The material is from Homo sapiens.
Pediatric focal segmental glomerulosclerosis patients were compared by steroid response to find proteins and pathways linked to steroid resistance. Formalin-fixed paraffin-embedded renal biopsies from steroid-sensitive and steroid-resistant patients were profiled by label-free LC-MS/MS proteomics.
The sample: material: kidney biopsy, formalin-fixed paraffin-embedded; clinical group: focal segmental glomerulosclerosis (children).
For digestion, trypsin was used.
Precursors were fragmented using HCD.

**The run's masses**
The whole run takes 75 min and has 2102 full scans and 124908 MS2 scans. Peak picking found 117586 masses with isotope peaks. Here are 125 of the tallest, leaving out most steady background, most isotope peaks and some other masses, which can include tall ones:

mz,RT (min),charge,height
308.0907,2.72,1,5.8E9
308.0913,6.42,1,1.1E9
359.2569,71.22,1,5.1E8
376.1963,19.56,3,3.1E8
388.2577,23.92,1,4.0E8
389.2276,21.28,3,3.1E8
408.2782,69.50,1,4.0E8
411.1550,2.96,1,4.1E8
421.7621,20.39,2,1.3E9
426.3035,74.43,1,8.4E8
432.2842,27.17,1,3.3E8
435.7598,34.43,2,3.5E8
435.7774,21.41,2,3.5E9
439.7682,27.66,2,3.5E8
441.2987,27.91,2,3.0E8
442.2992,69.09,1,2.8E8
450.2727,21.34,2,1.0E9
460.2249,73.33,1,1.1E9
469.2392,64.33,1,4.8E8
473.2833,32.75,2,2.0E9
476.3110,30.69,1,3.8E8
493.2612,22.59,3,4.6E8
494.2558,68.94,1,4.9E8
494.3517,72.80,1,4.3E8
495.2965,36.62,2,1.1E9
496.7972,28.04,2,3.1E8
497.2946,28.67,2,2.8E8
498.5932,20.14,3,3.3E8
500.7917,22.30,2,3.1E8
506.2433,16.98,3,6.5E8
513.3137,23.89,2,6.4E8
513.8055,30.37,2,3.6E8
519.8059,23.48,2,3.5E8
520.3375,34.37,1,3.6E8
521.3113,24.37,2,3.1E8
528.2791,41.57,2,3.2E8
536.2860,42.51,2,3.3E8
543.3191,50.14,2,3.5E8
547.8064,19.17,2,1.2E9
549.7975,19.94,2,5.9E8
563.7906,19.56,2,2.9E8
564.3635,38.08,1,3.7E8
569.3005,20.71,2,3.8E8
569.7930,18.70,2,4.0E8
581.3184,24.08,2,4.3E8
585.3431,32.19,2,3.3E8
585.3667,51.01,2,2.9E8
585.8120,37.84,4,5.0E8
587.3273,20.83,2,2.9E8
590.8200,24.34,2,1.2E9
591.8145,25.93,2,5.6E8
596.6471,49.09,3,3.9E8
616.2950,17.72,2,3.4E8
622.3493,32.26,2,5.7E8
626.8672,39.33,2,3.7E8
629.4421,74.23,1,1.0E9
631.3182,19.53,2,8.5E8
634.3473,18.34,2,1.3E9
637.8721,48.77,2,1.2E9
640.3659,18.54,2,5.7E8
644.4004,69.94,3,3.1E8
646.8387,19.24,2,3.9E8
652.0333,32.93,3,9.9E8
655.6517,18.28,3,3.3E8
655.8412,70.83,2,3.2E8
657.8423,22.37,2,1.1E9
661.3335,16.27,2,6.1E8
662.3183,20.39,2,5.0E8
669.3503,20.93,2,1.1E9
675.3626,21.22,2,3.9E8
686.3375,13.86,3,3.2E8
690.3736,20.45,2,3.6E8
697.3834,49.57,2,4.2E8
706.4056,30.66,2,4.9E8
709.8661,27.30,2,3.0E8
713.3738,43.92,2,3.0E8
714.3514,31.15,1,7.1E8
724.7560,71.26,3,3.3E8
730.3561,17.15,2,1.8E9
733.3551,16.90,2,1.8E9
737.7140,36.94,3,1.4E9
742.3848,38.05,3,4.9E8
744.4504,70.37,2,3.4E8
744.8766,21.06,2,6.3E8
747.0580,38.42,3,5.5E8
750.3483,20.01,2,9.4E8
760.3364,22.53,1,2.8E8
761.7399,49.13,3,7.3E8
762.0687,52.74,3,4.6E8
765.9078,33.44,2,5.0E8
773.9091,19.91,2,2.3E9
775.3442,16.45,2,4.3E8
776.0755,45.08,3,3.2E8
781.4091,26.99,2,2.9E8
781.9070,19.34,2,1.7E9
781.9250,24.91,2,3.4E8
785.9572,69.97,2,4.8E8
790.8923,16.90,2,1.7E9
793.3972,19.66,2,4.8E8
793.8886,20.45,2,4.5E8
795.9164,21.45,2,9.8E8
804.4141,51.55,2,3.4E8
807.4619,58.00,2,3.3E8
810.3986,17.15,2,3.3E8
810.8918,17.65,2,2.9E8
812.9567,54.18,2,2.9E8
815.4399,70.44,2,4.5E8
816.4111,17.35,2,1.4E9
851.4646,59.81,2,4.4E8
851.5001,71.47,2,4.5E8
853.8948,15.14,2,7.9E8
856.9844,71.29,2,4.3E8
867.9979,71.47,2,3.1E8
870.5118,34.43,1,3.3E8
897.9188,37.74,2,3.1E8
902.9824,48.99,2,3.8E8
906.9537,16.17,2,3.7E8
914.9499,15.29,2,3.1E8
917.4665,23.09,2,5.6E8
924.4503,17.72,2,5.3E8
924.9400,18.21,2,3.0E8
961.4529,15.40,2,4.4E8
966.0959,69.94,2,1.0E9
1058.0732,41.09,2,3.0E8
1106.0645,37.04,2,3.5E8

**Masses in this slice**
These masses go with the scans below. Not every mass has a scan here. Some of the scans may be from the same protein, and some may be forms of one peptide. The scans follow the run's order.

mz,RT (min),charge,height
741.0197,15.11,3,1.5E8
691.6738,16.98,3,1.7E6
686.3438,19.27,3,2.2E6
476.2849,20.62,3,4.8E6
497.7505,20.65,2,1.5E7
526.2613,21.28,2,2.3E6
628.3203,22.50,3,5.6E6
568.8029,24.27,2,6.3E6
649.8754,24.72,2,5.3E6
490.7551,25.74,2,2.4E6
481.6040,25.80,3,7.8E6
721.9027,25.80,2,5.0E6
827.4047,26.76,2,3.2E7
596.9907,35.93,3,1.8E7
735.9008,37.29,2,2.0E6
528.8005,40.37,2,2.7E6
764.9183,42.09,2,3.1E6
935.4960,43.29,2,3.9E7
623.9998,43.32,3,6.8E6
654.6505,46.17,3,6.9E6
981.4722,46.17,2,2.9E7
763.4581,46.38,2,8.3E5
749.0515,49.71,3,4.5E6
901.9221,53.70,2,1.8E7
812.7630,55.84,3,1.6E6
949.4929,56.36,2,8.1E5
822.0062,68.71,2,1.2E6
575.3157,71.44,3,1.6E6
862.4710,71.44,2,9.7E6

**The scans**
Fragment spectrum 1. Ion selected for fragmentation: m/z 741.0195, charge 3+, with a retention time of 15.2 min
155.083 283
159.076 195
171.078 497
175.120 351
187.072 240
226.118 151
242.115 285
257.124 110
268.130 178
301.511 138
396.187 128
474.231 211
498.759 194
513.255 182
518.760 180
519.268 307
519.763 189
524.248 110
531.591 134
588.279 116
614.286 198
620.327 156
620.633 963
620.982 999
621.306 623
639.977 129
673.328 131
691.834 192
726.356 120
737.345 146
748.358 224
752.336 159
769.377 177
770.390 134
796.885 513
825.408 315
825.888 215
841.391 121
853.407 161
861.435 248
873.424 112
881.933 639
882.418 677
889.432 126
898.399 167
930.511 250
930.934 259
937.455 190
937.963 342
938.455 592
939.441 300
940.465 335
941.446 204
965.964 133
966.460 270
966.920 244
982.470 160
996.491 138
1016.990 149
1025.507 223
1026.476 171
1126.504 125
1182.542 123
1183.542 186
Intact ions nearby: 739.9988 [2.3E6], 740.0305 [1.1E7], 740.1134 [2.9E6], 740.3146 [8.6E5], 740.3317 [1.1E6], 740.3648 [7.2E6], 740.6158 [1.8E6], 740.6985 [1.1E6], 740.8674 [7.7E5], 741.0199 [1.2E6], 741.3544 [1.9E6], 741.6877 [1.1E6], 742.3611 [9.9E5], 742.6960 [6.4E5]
Assignments: none
First choice: none found

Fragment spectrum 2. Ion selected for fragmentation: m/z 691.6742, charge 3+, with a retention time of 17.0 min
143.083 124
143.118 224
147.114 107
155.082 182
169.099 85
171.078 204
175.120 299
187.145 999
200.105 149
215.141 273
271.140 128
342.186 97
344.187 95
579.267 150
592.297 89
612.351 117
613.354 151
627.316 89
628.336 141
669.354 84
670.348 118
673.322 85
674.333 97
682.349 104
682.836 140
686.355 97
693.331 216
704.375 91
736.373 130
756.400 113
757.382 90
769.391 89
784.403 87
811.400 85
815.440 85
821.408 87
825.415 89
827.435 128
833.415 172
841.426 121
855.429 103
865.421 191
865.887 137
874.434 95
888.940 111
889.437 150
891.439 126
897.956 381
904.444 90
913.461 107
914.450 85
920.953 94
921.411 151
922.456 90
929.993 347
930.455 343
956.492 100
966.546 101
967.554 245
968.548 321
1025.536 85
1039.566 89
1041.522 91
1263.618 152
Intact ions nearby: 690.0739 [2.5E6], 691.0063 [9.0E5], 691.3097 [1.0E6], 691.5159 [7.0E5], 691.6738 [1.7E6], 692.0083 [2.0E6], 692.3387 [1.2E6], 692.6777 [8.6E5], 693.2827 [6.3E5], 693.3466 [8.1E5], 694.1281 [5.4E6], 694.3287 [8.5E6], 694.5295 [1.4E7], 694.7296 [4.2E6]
Assignments: 175.120 = y1, 891.439 = y7, 579.267 = y9^2, 736.373 = y12^2, 865.421 = y14^2, 215.141 = b2, 344.187 = b3, 627.316 = b11^2, 674.333 = y5-H2O, 756.400 = y6-CH4SO, 956.492 = y8-CH4SO, 704.375 = y12-CH4SO^2, 833.415 = y14-CH4SO^2, 920.953 = y15-H2O^2, 921.411 = y15-NH3^2, 682.836 = b12-NH3^2, 187.145 = a2
First choice: TLEEEAK[Methyl]THEAQIQEM[Oxidation]R, probability 25%; or TLEEEAKTHE[Methyl]AQIQEM[Oxidation]R, probability 10%; or something unlisted, probability 65%
These differ only in where the modification sits.

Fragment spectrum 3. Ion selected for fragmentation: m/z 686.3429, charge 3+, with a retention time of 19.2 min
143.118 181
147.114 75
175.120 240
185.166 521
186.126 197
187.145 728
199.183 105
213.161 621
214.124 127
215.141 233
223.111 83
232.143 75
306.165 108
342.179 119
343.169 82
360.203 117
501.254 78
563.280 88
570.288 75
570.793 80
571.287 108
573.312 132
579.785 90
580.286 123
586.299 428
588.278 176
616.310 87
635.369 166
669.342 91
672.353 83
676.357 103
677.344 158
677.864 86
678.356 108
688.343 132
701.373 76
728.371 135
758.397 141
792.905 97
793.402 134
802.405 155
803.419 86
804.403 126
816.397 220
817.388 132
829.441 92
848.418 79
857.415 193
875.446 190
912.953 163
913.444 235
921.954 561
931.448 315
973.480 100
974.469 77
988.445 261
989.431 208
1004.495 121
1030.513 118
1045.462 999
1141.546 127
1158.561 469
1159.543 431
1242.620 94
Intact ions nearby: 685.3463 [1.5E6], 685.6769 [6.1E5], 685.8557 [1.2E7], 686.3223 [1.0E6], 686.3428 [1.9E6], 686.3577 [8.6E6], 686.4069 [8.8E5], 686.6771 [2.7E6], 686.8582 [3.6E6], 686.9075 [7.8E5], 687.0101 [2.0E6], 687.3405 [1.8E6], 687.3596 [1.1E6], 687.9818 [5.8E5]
Assignments: 175.120 = y1, 306.165 = y2, 676.357 = y5, 804.403 = y6, 875.446 = y7, 1004.495 = y8, 1141.546 = y9, 571.287 = y9^2, 1242.620 = y10, 728.371 = y12^2, 792.905 = y13^2, 857.415 = y14^2, 921.954 = y15^2, 215.141 = b2, 848.418 = y14-H2O^2, 912.953 = y15-H2O^2, 913.444 = y15-NH3^2, 187.145 = a2, 793.402 = y13^2 13C
First choice: TLEEEAK[Methyl]THEAQIQEMR, probability 85%; or something unlisted, probability 15%

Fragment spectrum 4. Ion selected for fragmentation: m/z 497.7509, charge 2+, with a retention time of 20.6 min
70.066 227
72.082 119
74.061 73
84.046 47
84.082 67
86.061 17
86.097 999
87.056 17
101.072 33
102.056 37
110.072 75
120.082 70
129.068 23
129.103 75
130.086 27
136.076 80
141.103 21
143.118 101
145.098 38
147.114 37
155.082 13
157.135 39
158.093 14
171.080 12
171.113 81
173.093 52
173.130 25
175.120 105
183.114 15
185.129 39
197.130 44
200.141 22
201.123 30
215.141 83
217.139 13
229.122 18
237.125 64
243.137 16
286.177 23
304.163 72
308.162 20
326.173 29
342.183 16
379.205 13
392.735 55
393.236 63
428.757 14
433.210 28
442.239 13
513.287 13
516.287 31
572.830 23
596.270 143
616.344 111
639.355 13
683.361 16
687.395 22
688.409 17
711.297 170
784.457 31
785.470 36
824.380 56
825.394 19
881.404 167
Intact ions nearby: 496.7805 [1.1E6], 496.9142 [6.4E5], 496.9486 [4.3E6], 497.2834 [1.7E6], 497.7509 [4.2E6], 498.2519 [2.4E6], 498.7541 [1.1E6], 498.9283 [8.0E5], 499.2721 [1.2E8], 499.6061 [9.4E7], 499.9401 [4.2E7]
Assignments: 175.120 = y1, 304.163 = y2, 433.210 = y3, 596.270 = y4, 711.297 = y5, 824.380 = y6, 881.404 = y7, 171.113 = b2, 158.093 = y1-NH3, 143.118 = a2, 84.046 = imm E-H2O, 86.097 = imm L/I, 102.056 = imm E, 136.076 = imm Y
First choice: LGLDYEER, probability 99%

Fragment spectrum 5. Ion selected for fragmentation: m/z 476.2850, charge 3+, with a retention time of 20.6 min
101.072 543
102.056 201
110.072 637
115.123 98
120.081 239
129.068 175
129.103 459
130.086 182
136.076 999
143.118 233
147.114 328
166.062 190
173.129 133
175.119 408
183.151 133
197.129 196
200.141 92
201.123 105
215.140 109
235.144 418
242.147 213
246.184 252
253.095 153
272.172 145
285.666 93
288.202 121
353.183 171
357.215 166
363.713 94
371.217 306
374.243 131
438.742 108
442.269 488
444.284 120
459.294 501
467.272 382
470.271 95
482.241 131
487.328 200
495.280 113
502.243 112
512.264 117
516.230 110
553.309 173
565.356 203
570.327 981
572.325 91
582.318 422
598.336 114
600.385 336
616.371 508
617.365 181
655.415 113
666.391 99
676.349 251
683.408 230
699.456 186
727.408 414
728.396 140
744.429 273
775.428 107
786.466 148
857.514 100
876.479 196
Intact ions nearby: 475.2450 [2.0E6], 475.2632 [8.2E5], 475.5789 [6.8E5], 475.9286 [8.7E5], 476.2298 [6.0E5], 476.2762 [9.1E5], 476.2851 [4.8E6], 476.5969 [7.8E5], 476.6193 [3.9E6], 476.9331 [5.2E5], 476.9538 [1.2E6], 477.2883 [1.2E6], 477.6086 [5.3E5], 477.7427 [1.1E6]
Assignments: 147.114 = y1, 246.184 = y2, 374.243 = y3, 487.328 = y4, 616.371 = y5, 744.429 = y6, 857.514 = y7, 442.269 = b4, 570.327 = b5, 285.666 = b5^2, 683.408 = b6, 129.103 = y1-H2O, 130.086 = y1-NH3, 357.215 = y3-NH3, 727.408 = y6-NH3, 363.713 = y6-H2O^2, 666.391 = b6-NH3, 115.123 = a1, 655.415 = a6, 101.072 = imm Q, 102.056 = imm E
First choice: K[Methyl]VEAQLQELQVK, probability 80%; or KVE[Methyl]AQLQELQVK, probability 10%
These differ only in where the modification sits.

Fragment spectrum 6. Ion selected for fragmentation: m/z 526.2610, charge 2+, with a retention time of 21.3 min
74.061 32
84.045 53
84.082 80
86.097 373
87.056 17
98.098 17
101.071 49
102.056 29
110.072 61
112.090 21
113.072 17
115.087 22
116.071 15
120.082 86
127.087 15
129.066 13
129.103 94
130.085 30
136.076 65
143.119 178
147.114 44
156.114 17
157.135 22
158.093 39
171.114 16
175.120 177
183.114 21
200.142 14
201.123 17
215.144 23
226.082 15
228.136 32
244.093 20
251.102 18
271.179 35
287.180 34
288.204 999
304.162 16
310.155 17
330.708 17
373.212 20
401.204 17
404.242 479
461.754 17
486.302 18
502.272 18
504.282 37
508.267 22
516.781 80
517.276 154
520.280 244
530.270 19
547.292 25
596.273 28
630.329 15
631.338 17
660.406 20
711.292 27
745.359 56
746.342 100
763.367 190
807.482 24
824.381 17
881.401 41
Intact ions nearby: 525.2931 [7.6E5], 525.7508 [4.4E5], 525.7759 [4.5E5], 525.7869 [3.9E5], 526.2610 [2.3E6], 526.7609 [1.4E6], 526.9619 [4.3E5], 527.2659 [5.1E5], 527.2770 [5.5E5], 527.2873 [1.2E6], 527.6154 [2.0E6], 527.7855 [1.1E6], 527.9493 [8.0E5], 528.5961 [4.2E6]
Relative to scan 4, this peptide measures about 57.02 Da heavier. The peaks in common include that scan's y1, y2, y4, y5, y6 and y7. Moved by the same mass: scan 4's b2 to 228.136.
Assignments: 175.120 = y1, 304.162 = y2, 596.273 = y4, 711.292 = y5, 824.381 = y6, 881.401 = y7, 171.114 = b1, 228.136 = b2, 158.093 = y1-NH3, 143.119 = a1, 200.142 = a2, 84.045 = imm E-H2O, 86.097 = imm L/I, 102.056 = imm E, 136.076 = imm Y
First choice: [Carbamidomethyl]-LGLDYEER, probability 75%; or something unlisted, probability 25%

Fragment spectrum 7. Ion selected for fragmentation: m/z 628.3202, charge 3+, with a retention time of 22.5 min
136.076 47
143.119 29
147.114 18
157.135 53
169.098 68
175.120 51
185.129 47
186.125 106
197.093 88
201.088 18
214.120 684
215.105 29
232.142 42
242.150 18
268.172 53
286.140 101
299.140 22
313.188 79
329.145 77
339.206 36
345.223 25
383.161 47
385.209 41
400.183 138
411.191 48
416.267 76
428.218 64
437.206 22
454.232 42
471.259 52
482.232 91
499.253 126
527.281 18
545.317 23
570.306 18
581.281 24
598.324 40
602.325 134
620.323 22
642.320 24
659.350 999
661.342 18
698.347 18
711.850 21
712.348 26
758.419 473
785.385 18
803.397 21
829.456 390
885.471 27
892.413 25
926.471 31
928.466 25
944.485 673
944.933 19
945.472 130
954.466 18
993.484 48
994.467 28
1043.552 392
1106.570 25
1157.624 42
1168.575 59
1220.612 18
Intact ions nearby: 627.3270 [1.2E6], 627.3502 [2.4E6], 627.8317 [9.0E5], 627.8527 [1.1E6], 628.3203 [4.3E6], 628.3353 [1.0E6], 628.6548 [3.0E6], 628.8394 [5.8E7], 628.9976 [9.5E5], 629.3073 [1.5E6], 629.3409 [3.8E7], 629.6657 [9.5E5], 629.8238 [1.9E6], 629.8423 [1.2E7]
Assignments: 147.114 = y1, 620.323 = y5, 892.413 = y7, 993.484 = y8, 1106.570 = y9, 1220.612 = y10, 711.850 = y12^2, 785.385 = y13^2, 185.129 = b2, 602.325 = y5-H2O, 157.135 = a2, 712.348 = y12^2 13C
First choice: IAEFTTNLTEE[Methyl]EEKSK, probability 20%; or IAEFTTNLTE[Methyl]EEEKSK, probability 20%; or something unlisted, probability 60%
These differ only in where the modification sits.

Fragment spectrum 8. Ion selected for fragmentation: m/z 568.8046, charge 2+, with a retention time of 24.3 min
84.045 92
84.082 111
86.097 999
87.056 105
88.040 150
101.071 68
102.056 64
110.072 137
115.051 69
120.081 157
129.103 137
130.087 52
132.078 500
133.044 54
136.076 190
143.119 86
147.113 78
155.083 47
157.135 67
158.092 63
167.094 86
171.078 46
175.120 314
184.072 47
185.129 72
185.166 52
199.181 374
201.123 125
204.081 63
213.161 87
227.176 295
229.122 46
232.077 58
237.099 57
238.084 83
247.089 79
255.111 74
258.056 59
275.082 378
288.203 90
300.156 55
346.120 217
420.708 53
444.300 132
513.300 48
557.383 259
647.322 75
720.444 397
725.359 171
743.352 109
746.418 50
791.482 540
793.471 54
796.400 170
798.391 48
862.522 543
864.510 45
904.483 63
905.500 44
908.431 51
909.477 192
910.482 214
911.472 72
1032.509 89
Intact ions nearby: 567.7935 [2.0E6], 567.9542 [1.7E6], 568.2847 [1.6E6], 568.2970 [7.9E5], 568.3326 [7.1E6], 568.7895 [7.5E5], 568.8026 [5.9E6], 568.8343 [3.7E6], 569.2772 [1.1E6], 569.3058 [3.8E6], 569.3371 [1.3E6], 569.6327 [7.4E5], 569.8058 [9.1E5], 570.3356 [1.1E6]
Assignments: 175.120 = y1, 288.203 = y2, 444.300 = y3, 557.383 = y4, 720.444 = y5, 791.482 = y6, 862.522 = y7, 275.082 = b2, 346.120 = b3, 158.092 = y1-NH3, 258.056 = b2-NH3, 87.056 = a1, 247.089 = a2, 204.081 = int(C[Carbamidomethyl]A-CO), 232.077 = int(C[Carbamidomethyl]A), 86.097 = imm L/I, 133.044 = imm C(cam), 136.076 = imm Y
First choice: NC[Carbamidomethyl]AAYLK[Formyl]LR, probability 90%

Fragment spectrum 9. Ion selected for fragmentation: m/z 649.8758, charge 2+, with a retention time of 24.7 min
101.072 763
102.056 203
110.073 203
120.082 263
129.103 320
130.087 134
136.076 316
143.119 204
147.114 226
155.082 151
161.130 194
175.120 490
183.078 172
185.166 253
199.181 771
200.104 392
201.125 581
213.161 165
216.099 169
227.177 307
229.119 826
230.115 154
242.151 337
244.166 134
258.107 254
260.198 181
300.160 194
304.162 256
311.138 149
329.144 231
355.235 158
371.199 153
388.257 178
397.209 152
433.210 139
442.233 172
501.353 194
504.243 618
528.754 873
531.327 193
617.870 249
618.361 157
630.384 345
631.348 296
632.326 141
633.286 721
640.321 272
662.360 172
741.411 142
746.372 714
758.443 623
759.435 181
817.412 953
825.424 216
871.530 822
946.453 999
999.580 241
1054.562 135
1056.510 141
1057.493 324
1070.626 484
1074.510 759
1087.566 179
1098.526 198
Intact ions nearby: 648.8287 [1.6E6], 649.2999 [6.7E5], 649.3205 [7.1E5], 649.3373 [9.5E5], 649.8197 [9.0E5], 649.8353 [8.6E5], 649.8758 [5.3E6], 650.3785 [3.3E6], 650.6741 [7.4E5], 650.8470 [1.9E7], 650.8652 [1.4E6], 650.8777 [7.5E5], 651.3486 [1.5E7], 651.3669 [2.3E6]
Assignments: none
First choice: no confident match

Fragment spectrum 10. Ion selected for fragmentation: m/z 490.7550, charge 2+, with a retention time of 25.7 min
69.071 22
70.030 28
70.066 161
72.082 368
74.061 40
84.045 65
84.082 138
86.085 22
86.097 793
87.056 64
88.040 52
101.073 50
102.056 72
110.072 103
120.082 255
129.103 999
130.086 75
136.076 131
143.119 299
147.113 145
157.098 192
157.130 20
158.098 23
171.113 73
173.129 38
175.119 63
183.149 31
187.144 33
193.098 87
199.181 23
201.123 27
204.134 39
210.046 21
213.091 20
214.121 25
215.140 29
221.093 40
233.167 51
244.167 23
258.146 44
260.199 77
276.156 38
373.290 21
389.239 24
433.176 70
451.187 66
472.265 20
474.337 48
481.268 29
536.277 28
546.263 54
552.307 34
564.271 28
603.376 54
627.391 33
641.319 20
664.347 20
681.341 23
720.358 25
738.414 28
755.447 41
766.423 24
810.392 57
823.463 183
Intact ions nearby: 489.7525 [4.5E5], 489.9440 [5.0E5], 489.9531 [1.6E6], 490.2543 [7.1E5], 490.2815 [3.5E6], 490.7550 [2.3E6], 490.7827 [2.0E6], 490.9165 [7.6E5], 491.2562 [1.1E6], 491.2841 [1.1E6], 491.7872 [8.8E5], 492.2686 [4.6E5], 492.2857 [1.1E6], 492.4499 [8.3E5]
Assignments: 147.113 = y1, 276.156 = y2, 389.239 = y3, 552.307 = y4, 681.341 = y5, 810.392 = y6, 171.113 = b2, 129.103 = y1-H2O, 130.086 = y1-NH3, 258.146 = y2-H2O, 143.119 = a2, 84.045 = imm E-H2O, 84.082 = imm K-NH3, 86.097 = imm L/I, 102.056 = imm E, 136.076 = imm Y
First choice: GLEEYLEK, probability 99%

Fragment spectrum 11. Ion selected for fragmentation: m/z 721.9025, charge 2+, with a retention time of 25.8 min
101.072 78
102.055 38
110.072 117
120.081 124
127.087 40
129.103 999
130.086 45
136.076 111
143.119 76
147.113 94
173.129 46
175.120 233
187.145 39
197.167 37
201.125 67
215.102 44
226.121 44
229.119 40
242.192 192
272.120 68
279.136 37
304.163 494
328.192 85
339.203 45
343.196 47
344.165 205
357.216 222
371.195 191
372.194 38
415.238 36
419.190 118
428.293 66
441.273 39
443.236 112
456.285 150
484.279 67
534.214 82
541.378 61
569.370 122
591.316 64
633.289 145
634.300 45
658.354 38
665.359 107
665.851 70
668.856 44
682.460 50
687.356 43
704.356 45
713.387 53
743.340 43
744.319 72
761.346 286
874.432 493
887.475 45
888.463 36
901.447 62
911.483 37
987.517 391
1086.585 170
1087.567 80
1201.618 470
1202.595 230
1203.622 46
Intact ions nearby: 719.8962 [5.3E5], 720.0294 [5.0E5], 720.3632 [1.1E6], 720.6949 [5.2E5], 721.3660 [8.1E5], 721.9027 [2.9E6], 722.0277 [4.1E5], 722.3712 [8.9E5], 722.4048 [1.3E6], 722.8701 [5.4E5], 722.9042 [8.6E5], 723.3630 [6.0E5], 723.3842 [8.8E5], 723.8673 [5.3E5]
Assignments: 175.120 = y1, 304.163 = y2, 419.190 = y3, 534.214 = y4, 633.289 = y5, 761.346 = y6, 874.432 = y7, 987.517 = y8, 1086.585 = y9, 1201.618 = y10, 665.359 = y11^2, 357.216 = b3, 456.285 = b4, 569.370 = b5, 682.460 = b6, 743.340 = y6-H2O, 744.319 = y6-NH3, 339.203 = b3-H2O, 541.378 = a5, 713.387 = precursor-NH3^2, 215.102 = int(DV), 441.273 = int(DVLL), 101.072 = imm Q, 102.055 = imm E
First choice: LKDVLLQVDDER, probability 99%

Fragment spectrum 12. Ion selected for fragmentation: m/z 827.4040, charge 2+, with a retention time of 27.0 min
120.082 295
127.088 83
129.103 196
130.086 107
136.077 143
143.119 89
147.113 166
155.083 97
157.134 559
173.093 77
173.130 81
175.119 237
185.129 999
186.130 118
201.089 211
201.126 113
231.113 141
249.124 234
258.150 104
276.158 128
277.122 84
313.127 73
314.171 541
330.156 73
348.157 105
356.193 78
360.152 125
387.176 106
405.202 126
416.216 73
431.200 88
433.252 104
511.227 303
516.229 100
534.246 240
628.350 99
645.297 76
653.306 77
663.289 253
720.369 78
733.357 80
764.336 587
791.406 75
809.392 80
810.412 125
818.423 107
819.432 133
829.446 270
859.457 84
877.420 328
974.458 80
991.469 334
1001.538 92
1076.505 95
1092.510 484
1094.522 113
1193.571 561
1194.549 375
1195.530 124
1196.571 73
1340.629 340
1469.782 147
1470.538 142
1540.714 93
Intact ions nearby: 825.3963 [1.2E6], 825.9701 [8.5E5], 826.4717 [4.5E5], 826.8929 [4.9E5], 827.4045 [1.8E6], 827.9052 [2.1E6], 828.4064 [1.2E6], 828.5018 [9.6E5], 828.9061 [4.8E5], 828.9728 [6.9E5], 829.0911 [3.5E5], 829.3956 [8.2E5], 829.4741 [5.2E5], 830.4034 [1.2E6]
Assignments: 147.113 = y1, 276.158 = y2, 405.202 = y3, 534.246 = y4, 663.289 = y5, 764.336 = y6, 877.420 = y7, 991.469 = y8, 1092.510 = y9, 1193.571 = y10, 1340.629 = y11, 1540.714 = y13, 185.129 = b2, 314.171 = b3, 129.103 = y1-H2O, 130.086 = y1-NH3, 258.150 = y2-H2O, 516.229 = y4-H2O, 157.134 = a2, 173.093 = int(AE-CO), 201.089 = int(AE), 231.113 = int(FT-H2O), 249.124 = int(FT), 277.122 = int(EF), 348.157 = int(AEF), 120.082 = imm F, 186.130 = b2 13C
First choice: IAEFTTNLTEEEEK, probability 99%

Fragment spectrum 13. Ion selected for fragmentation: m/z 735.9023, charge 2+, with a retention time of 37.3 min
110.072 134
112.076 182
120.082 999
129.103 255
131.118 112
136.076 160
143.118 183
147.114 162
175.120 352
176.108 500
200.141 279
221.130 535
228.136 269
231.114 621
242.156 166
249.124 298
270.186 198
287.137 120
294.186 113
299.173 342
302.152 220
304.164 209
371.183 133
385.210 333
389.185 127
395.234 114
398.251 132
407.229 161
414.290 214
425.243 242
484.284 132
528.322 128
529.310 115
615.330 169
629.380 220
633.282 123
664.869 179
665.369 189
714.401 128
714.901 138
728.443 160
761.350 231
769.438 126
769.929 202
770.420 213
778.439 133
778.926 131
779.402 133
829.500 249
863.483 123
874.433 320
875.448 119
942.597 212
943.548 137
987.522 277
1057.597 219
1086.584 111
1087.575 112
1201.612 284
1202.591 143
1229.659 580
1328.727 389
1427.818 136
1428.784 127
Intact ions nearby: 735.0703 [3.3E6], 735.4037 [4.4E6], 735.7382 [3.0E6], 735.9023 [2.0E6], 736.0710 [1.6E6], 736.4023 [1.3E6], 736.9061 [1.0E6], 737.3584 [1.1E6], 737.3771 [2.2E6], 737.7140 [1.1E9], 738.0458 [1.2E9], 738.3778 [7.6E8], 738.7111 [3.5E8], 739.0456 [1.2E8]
Compared with scan 11, this peptide measures about 28.00 Da heavier. The peaks in common include scan 11's y2, y5, y6, y7, y8, y9, y10 and y11^2. Shifted by that mass: scan 11's b3 to 385.210, b4 to 484.284.
Assignments: 175.120 = y1, 304.164 = y2, 633.282 = y5, 761.350 = y6, 874.433 = y7, 987.522 = y8, 1086.584 = y9, 1201.612 = y10, 665.369 = y11^2, 270.186 = b2, 385.210 = b3, 484.284 = b4, 287.137 = y2-NH3
First choice: [Formyl]-LKDVLLQVDDER, probability 70%; or LK[Formyl]DVLLQVDDER, probability 15%
These differ only in where the modification sits.

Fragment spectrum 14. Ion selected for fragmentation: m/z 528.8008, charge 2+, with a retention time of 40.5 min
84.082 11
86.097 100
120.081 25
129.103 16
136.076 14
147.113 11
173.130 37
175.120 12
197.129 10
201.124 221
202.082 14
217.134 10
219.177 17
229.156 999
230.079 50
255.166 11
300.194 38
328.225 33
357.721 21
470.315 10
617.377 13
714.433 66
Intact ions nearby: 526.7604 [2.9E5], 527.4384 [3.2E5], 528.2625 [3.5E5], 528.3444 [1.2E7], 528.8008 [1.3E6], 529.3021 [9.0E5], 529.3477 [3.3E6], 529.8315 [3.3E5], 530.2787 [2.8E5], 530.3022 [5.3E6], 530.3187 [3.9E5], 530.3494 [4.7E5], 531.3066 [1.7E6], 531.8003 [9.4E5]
Assignments: 175.120 = y1, 470.315 = y4, 617.377 = y5, 714.433 = y6, 357.721 = y6^2, 230.079 = b2, 202.082 = a2, 86.097 = imm L/I, 120.081 = imm F
First choice: [Carbamidomethyl]-GDLPFVVPR, probability 60%; or GD[Carbamidomethyl]LPFVVPR, probability 15%; or something unlisted, probability 25%
These differ only in where the modification sits.

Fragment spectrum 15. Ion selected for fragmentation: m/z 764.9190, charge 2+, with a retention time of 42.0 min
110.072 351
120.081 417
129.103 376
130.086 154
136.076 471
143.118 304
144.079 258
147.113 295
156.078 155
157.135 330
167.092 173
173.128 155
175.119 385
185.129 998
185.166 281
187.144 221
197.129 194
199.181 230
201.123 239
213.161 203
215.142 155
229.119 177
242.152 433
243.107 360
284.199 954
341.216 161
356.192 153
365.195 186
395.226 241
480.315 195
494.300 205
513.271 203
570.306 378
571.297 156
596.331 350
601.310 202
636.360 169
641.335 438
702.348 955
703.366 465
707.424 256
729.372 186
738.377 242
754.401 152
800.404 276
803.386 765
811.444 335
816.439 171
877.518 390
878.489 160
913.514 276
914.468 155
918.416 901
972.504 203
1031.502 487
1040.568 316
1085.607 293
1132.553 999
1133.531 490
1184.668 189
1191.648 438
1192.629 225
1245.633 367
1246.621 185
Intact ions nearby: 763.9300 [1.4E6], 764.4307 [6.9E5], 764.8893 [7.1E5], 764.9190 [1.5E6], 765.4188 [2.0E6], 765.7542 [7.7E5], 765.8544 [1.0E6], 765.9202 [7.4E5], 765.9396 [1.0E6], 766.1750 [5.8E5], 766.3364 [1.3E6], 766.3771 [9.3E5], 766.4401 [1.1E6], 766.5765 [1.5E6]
Assignments: 175.119 = y1, 702.348 = y6, 803.386 = y7, 918.416 = y8, 1031.502 = y9, 1132.553 = y10, 1245.633 = y11, 185.129 = b2, 284.199 = b3, 480.315 = b5-H2O, 157.135 = a2
First choice: ALVITLDTPVC[Carbamidomethyl]GNR, probability 99%

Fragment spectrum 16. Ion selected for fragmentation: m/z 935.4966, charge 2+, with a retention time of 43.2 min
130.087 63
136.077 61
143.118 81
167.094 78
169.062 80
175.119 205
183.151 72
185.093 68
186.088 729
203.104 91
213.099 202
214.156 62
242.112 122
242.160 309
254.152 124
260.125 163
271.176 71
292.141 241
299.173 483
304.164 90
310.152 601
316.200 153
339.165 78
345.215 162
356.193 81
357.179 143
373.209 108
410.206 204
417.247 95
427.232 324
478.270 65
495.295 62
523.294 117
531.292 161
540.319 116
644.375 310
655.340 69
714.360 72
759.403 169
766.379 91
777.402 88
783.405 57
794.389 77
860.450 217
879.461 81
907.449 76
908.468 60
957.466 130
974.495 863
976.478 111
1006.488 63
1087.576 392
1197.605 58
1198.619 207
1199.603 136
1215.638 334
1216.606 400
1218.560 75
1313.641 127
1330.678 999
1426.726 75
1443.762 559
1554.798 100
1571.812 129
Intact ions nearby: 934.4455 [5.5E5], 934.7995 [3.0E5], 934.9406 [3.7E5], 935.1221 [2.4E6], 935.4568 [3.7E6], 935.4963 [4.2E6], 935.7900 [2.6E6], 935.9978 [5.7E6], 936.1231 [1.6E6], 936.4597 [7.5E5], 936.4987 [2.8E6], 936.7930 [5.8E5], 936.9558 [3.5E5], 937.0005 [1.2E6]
Assignments: 175.119 = y1, 304.164 = y2, 417.247 = y3, 531.292 = y4, 644.375 = y5, 759.403 = y6, 860.450 = y7, 974.495 = y8, 1087.576 = y9, 1215.638 = y10, 1330.678 = y11, 1443.762 = y12, 1571.812 = y13, 186.088 = b2, 299.173 = b3, 427.232 = b4, 540.319 = b5, 655.340 = b6, 783.405 = b7, 957.466 = y8-NH3, 1198.619 = y10-NH3, 1313.641 = y11-NH3, 1426.726 = y12-NH3, 1554.798 = y13-NH3, 777.402 = y13-H2O^2, 169.062 = b2-NH3, 410.206 = b4-NH3, 523.294 = b5-NH3, 766.379 = b7-NH3, 879.461 = b8-NH3, 271.176 = a3, 356.193 = int(NLQ), 357.179 = int(QID)
First choice: ANLQIDQINTDLNLER, probability 99%

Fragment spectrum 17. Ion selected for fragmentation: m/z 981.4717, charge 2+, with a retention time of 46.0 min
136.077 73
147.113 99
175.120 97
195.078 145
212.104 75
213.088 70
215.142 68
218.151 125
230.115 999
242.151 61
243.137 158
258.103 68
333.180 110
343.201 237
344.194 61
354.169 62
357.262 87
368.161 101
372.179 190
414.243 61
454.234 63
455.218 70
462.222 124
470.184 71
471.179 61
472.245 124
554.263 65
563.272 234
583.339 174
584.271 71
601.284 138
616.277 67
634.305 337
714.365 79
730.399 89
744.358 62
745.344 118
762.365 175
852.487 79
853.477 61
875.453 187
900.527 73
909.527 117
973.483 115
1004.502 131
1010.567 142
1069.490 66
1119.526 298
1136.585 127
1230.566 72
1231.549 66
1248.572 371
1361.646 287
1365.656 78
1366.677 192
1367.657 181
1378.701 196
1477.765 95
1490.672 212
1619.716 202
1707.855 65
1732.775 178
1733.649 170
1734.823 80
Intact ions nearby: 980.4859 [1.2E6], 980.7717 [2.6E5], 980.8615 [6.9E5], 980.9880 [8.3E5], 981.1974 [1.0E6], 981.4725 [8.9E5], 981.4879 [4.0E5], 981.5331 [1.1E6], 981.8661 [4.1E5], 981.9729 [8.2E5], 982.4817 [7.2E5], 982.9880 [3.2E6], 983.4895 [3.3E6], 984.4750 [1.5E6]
Assignments: 147.113 = y1, 218.151 = y2, 333.180 = y3, 462.222 = y4, 563.272 = y5, 634.305 = y6, 762.365 = y7, 875.453 = y8, 1004.502 = y9, 1119.526 = y10, 1248.572 = y11, 1361.646 = y12, 1490.672 = y13, 1619.716 = y14, 230.115 = b2, 343.201 = b3, 472.245 = b4, 601.284 = b5, 714.365 = b6, 744.358 = y7-H2O, 745.344 = y7-NH3, 1230.566 = y11-H2O, 1231.549 = y11-NH3, 616.277 = y11-NH3^2, 212.104 = b2-H2O, 213.088 = b2-NH3, 454.234 = b4-H2O, 455.218 = b4-NH3, 1069.490 = b9-H2O, 215.142 = int(LE-CO), 242.151 = int(QL), 243.137 = int(LE), 354.169 = int(LEE-H2O), 372.179 = int(LEE)
First choice: TQLEELEDELQATEDAK, probability 99%

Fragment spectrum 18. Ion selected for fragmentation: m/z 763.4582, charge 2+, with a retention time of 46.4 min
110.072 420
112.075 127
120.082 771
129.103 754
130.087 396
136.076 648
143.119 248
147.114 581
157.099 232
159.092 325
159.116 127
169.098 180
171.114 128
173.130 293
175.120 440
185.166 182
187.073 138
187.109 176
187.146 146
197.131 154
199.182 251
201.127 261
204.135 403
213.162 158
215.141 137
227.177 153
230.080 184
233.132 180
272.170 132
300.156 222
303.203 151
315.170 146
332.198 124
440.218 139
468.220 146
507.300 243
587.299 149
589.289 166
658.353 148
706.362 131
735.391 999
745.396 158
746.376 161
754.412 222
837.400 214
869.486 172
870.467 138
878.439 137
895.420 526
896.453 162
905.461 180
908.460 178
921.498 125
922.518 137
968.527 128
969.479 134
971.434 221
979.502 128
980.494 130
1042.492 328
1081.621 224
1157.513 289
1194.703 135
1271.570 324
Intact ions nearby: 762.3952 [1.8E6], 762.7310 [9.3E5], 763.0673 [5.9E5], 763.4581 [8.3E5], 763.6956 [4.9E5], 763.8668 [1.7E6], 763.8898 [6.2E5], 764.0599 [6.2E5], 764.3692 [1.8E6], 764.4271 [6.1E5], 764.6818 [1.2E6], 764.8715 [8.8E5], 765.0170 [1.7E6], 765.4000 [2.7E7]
Assignments: 147.114 = y1, 204.135 = y2, 332.198 = y3, 187.073 = b2, 300.156 = b3, 869.486 = b8, 968.527 = b9, 1081.621 = b10, 1194.703 = b11, 129.103 = y1-H2O, 130.087 = y1-NH3, 187.109 = y2-NH3, 315.170 = y3-NH3
First choice: GELANE[Methyl]VK[Methyl]VLLQGK, probability 85%; or something unlisted, probability 15%

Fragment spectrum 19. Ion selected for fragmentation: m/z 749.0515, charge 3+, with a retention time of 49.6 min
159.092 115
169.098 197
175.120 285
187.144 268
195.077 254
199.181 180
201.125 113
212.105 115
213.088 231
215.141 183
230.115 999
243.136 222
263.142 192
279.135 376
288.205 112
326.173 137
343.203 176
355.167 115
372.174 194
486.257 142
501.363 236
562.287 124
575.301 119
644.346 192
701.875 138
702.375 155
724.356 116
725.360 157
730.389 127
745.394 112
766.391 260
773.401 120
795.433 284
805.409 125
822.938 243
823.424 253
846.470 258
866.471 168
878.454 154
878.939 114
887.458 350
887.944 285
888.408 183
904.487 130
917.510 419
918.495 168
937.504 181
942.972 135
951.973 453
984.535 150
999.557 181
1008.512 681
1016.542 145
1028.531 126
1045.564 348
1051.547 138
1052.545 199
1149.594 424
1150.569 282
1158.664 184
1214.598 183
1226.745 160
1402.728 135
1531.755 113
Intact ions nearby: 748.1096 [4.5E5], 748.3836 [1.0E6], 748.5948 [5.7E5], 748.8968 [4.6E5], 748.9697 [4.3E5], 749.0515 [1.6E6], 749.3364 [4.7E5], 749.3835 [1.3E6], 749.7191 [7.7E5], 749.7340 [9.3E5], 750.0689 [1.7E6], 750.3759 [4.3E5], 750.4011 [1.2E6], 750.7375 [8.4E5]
Against scan 17, the neutral mass is about 283.20 Da heavier. The peaks in common include that scan's b2 and b3. Shifted by that mass: that scan's y2 to 501.363 (y4 here), y5 to 846.470 (y7 here), y6 to 917.510 (y8 here), y7 to 1045.564 (y9 here), y8 to 1158.664 (y10 here).
Assignments: 175.120 = y1, 288.205 = y2, 501.363 = y4, 846.470 = y7, 917.510 = y8, 1045.564 = y9, 1158.664 = y10, 644.346 = y11^2, 1402.728 = y12, 701.875 = y12^2, 1531.755 = y13, 766.391 = y13^2, 822.938 = y14^2, 887.458 = y15^2, 951.973 = y16^2, 1008.512 = y17^2, 230.115 = b2, 343.203 = b3, 1028.531 = y9-NH3, 878.454 = y15-H2O^2, 878.939 = y15-NH3^2, 942.972 = y16-H2O^2, 212.105 = b2-H2O, 213.088 = b2-NH3, 326.173 = b3-NH3, 215.141 = int(LE-CO), 243.136 = int(LE), 702.375 = y12^2 13C
First choice: TQLEELEDELQATEDAK[Methyl]LR, probability 80%; or something unlisted, probability 20%

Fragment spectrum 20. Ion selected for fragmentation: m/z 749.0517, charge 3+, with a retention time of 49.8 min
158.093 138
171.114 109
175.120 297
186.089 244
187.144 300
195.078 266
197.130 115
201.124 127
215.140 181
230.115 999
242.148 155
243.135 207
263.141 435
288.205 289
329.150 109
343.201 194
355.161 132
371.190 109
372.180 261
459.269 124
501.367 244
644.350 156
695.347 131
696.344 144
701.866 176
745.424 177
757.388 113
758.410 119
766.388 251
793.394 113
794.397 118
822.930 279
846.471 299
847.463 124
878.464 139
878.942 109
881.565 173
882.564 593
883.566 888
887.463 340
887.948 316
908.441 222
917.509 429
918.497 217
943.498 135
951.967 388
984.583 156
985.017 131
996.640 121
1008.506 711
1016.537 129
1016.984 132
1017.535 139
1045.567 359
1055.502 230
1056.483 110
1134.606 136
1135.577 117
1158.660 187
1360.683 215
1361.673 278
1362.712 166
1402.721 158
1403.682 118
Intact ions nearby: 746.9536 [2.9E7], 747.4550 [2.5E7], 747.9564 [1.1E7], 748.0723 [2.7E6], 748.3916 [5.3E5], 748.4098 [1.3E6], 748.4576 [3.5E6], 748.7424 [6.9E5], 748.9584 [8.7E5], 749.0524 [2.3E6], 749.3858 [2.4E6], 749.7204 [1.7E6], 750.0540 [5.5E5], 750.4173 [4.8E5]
Assignments: none
First choice: no peptide assigned

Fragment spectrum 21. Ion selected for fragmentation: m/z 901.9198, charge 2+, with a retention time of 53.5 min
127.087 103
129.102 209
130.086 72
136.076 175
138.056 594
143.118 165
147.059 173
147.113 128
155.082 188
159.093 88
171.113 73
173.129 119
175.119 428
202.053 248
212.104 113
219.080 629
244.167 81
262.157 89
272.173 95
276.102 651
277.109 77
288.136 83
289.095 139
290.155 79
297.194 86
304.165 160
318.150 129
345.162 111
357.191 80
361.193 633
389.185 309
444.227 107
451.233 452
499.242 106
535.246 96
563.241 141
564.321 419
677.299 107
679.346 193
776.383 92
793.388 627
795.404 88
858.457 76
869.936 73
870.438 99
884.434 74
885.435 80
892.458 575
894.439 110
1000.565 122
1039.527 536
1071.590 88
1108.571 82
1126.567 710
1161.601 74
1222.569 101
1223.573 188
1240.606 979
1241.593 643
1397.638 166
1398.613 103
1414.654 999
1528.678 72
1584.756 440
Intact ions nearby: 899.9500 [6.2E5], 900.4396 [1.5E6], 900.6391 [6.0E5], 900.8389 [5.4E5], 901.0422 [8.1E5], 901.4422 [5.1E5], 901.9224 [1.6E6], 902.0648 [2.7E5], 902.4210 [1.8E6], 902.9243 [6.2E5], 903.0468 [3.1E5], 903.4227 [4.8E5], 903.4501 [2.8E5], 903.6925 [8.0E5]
Assignments: none
First choice: no confident match

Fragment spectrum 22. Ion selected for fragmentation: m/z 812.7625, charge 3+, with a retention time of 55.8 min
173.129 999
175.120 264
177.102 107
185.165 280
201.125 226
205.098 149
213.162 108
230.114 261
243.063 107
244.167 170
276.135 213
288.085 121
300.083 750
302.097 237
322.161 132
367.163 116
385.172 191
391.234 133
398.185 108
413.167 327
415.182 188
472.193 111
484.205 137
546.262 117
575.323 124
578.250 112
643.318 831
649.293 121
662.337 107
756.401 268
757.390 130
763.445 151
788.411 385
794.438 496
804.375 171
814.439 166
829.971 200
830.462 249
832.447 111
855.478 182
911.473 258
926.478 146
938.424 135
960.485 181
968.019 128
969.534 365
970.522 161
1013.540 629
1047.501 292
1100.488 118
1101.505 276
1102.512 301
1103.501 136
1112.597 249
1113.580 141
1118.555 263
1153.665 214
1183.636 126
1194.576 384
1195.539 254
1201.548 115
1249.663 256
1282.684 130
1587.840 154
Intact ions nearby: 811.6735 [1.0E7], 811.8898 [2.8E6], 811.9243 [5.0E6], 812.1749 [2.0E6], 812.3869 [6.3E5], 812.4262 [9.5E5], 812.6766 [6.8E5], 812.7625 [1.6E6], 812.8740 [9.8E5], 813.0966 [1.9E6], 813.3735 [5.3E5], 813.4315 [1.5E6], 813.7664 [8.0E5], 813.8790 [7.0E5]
Assignments: 175.120 = y1, 546.262 = y6, 643.318 = y7, 322.161 = y7^2, 756.401 = y8, 855.478 = y9, 1013.540 = y11, 1112.597 = y12, 1249.663 = y13, 1587.840 = y16, 794.438 = y16^2, 911.473 = y18^2, 968.019 = y19^2, 1118.555 = y22^2, 201.125 = b2, 484.205 = b5-H2O, 173.129 = a2, 302.097 = int(N[Deamidated]GE), 415.182 = int(IN[Deamidated]GE)
First choice: SIN[Deamidated]GELYAPLQHVSAVLPGGAADR, probability 95%

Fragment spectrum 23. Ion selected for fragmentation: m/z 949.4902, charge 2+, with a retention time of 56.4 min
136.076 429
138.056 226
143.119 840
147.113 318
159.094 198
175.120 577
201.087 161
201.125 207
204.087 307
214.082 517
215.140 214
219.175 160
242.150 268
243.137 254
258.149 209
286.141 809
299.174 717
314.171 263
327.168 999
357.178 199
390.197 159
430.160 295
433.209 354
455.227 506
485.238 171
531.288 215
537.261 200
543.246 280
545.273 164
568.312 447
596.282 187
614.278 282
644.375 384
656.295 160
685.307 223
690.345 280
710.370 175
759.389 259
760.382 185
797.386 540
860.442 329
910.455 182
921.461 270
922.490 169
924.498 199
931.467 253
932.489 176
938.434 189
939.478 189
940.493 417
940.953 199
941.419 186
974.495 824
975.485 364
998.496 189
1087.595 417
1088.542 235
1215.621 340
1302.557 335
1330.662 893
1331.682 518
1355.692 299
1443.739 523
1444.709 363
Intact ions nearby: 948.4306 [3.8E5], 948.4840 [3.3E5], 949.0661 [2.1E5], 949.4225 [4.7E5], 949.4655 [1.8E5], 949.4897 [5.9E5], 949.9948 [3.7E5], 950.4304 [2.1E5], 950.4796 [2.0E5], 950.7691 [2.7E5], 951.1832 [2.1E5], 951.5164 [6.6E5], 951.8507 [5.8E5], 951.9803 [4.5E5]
Relative to scan 16, this peptide measures about 27.99 Da heavier. Recurring here: that scan's y5, y6, y7, y8, y9, y10, y11 and y12. Moved by the same mass: scan 16's b2 to 214.082, b3 to 327.168, b4 to 455.227, b5 to 568.312.
Assignments: 175.120 = y1, 531.288 = y4, 644.375 = y5, 759.389 = y6, 860.442 = y7, 974.495 = y8, 1087.595 = y9, 1215.621 = y10, 1330.662 = y11, 1443.739 = y12, 214.082 = b2, 327.168 = b3, 455.227 = b4, 568.312 = b5, 299.174 = a3, 940.493 = precursor-H2O^2, 215.140 = int(LE-CO), 242.150 = int(LQ), 243.137 = int(LE), 357.178 = int(QID), 485.238 = int(QIDQ)
First choice: [Formyl]-ANLQIDQINTDLNLER, probability 90%

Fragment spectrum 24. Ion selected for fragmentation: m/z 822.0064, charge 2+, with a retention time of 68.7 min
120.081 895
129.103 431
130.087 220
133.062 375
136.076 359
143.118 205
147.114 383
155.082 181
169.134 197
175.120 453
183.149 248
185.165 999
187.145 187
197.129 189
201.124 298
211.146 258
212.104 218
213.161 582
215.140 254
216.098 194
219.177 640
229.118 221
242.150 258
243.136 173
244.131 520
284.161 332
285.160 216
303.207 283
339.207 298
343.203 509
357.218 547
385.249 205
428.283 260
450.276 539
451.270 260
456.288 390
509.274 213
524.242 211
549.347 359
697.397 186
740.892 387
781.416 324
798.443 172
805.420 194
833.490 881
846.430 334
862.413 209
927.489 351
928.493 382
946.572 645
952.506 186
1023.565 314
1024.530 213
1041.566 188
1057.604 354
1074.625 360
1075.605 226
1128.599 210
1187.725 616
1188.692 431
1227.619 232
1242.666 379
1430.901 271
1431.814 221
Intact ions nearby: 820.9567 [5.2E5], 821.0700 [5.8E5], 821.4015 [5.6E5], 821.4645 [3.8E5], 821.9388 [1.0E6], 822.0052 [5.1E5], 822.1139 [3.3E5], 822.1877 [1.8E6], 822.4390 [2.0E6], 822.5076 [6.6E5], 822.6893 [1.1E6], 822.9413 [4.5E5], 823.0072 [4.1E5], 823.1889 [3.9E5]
Assignments: 147.114 = y1, 303.207 = y2, 450.276 = y3, 549.347 = y4, 833.490 = y7, 946.572 = y8, 1074.625 = y9, 1187.725 = y10, 213.161 = b2, 357.218 = b4, 456.288 = b5, 129.103 = y1-H2O, 130.087 = y1-NH3, 1057.604 = y9-NH3, 339.207 = b4-H2O, 185.165 = a2, 244.131 = int(SGV), 285.160 = int(LGN), 120.081 = imm F
First choice: VISGVLQLGNIVFK[Formyl]K, probability 90%

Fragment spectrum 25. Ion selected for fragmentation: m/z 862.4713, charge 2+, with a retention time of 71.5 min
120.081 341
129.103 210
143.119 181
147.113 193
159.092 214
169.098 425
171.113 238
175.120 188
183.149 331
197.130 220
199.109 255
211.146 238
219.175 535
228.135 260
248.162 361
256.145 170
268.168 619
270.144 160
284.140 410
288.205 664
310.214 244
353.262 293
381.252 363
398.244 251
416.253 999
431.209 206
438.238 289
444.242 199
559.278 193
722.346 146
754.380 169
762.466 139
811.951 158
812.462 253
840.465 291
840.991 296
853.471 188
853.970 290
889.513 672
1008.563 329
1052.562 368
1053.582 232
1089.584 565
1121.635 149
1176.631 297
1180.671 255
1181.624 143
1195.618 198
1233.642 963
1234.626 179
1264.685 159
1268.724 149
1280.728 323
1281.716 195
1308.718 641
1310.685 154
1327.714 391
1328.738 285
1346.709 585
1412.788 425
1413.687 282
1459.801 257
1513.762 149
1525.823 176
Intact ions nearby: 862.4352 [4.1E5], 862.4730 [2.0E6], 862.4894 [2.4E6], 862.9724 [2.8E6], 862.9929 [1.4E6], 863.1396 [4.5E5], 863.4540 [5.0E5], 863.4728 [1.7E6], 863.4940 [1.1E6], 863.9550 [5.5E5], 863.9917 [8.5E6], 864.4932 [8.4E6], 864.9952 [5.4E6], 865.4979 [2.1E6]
Assignments: 175.120 = y1, 288.205 = y2, 889.513 = y7, 1327.714 = y10, 211.146 = b2, 1310.685 = y10-NH3, 183.149 = a2, 853.471 = precursor-H2O^2, 120.081 = imm F, 159.092 = imm W, 853.970 = precursor-H2O^2 13C
First choice: IPWFQYPIIYDIR, probability 99%

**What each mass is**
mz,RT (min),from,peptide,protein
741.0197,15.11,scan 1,unlabelled,-
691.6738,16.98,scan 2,TLEEEAK[Methyl]THEAQIQEM[Oxidation]R (only a guess),"MYH9, if the peptide is right"
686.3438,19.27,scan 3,TLEEEAK[Methyl]THEAQIQEMR,MYH9
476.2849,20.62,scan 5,K[Methyl]VEAQLQELQVK (site uncertain),MYH9
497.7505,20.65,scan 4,LGLDYEER,PHB2
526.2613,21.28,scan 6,[Carbamidomethyl]-LGLDYEER (uncertain),"PHB2, if the peptide is right"
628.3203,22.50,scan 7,IAEFTTNLTEE[Methyl]EEKSK (only a guess),"MYH9, if the peptide is right"
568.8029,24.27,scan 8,NC[Carbamidomethyl]AAYLK[Formyl]LR,MYH9 (or a close relative)
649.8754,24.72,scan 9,unlabelled,-
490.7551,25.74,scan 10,GLEEYLEK,SNX27
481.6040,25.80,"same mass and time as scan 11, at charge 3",LKDVLLQVDDER,MYH9
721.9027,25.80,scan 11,LKDVLLQVDDER,MYH9
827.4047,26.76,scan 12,IAEFTTNLTEEEEK,MYH9
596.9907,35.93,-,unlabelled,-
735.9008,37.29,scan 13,[Formyl]-LKDVLLQVDDER (site uncertain),MYH9
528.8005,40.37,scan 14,[Carbamidomethyl]-GDLPFVVPR (uncertain),"MYH9, if the peptide is right"
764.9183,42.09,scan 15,ALVITLDTPVC[Carbamidomethyl]GNR,HAO2
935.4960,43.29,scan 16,ANLQIDQINTDLNLER,MYH9
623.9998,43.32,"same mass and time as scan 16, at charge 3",ANLQIDQINTDLNLER,MYH9
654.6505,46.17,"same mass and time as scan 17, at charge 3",TQLEELEDELQATEDAK,MYH9 (or a close relative)
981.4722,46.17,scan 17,TQLEELEDELQATEDAK,MYH9 (or a close relative)
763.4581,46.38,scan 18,GELANE[Methyl]VK[Methyl]VLLQGK,MYH9
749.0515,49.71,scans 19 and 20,TQLEELEDELQATEDAK[Methyl]LR (uncertain),"MYH9 (or a close relative), if the peptide is right"
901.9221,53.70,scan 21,unlabelled,-
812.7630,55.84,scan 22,SIN[Deamidated]GELYAPLQHVSAVLPGGAADR,SNX27
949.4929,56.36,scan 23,[Formyl]-ANLQIDQINTDLNLER,MYH9
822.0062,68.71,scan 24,VISGVLQLGNIVFK[Formyl]K,MYH9
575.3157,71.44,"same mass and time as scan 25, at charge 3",IPWFQYPIIYDIR,PHB2
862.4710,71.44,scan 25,IPWFQYPIIYDIR,PHB2

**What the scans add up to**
- Scans 3, 5, 8, 11, 12, 13, 16, 17, 18, 23 and 24: 9 peptides of Myosin-9 (MYH9, P35579). These scans cover residues 342-356, 815-823, 1001-1014, 1175-1191, 1227-1240, 1249-1260, 1539-1555, 1755-1770 and 1844-1855 of its 1960 residues. 2 of the peptides could also come from a close relative. Scans 2, 7, 14 and 19 may belong here too.
- Scans 4 and 25: 2 peptides of Prohibitin-2 (PHB2, Q99623). These scans cover residues 72-84 and 124-131 of its 299 residues. Scan 6 may belong here too.
- Scans 10 and 22: 2 peptides of Sorting nexin-27 (SNX27, Q96L92). These scans cover residues 69-92 and 238-245 of its 541 residues.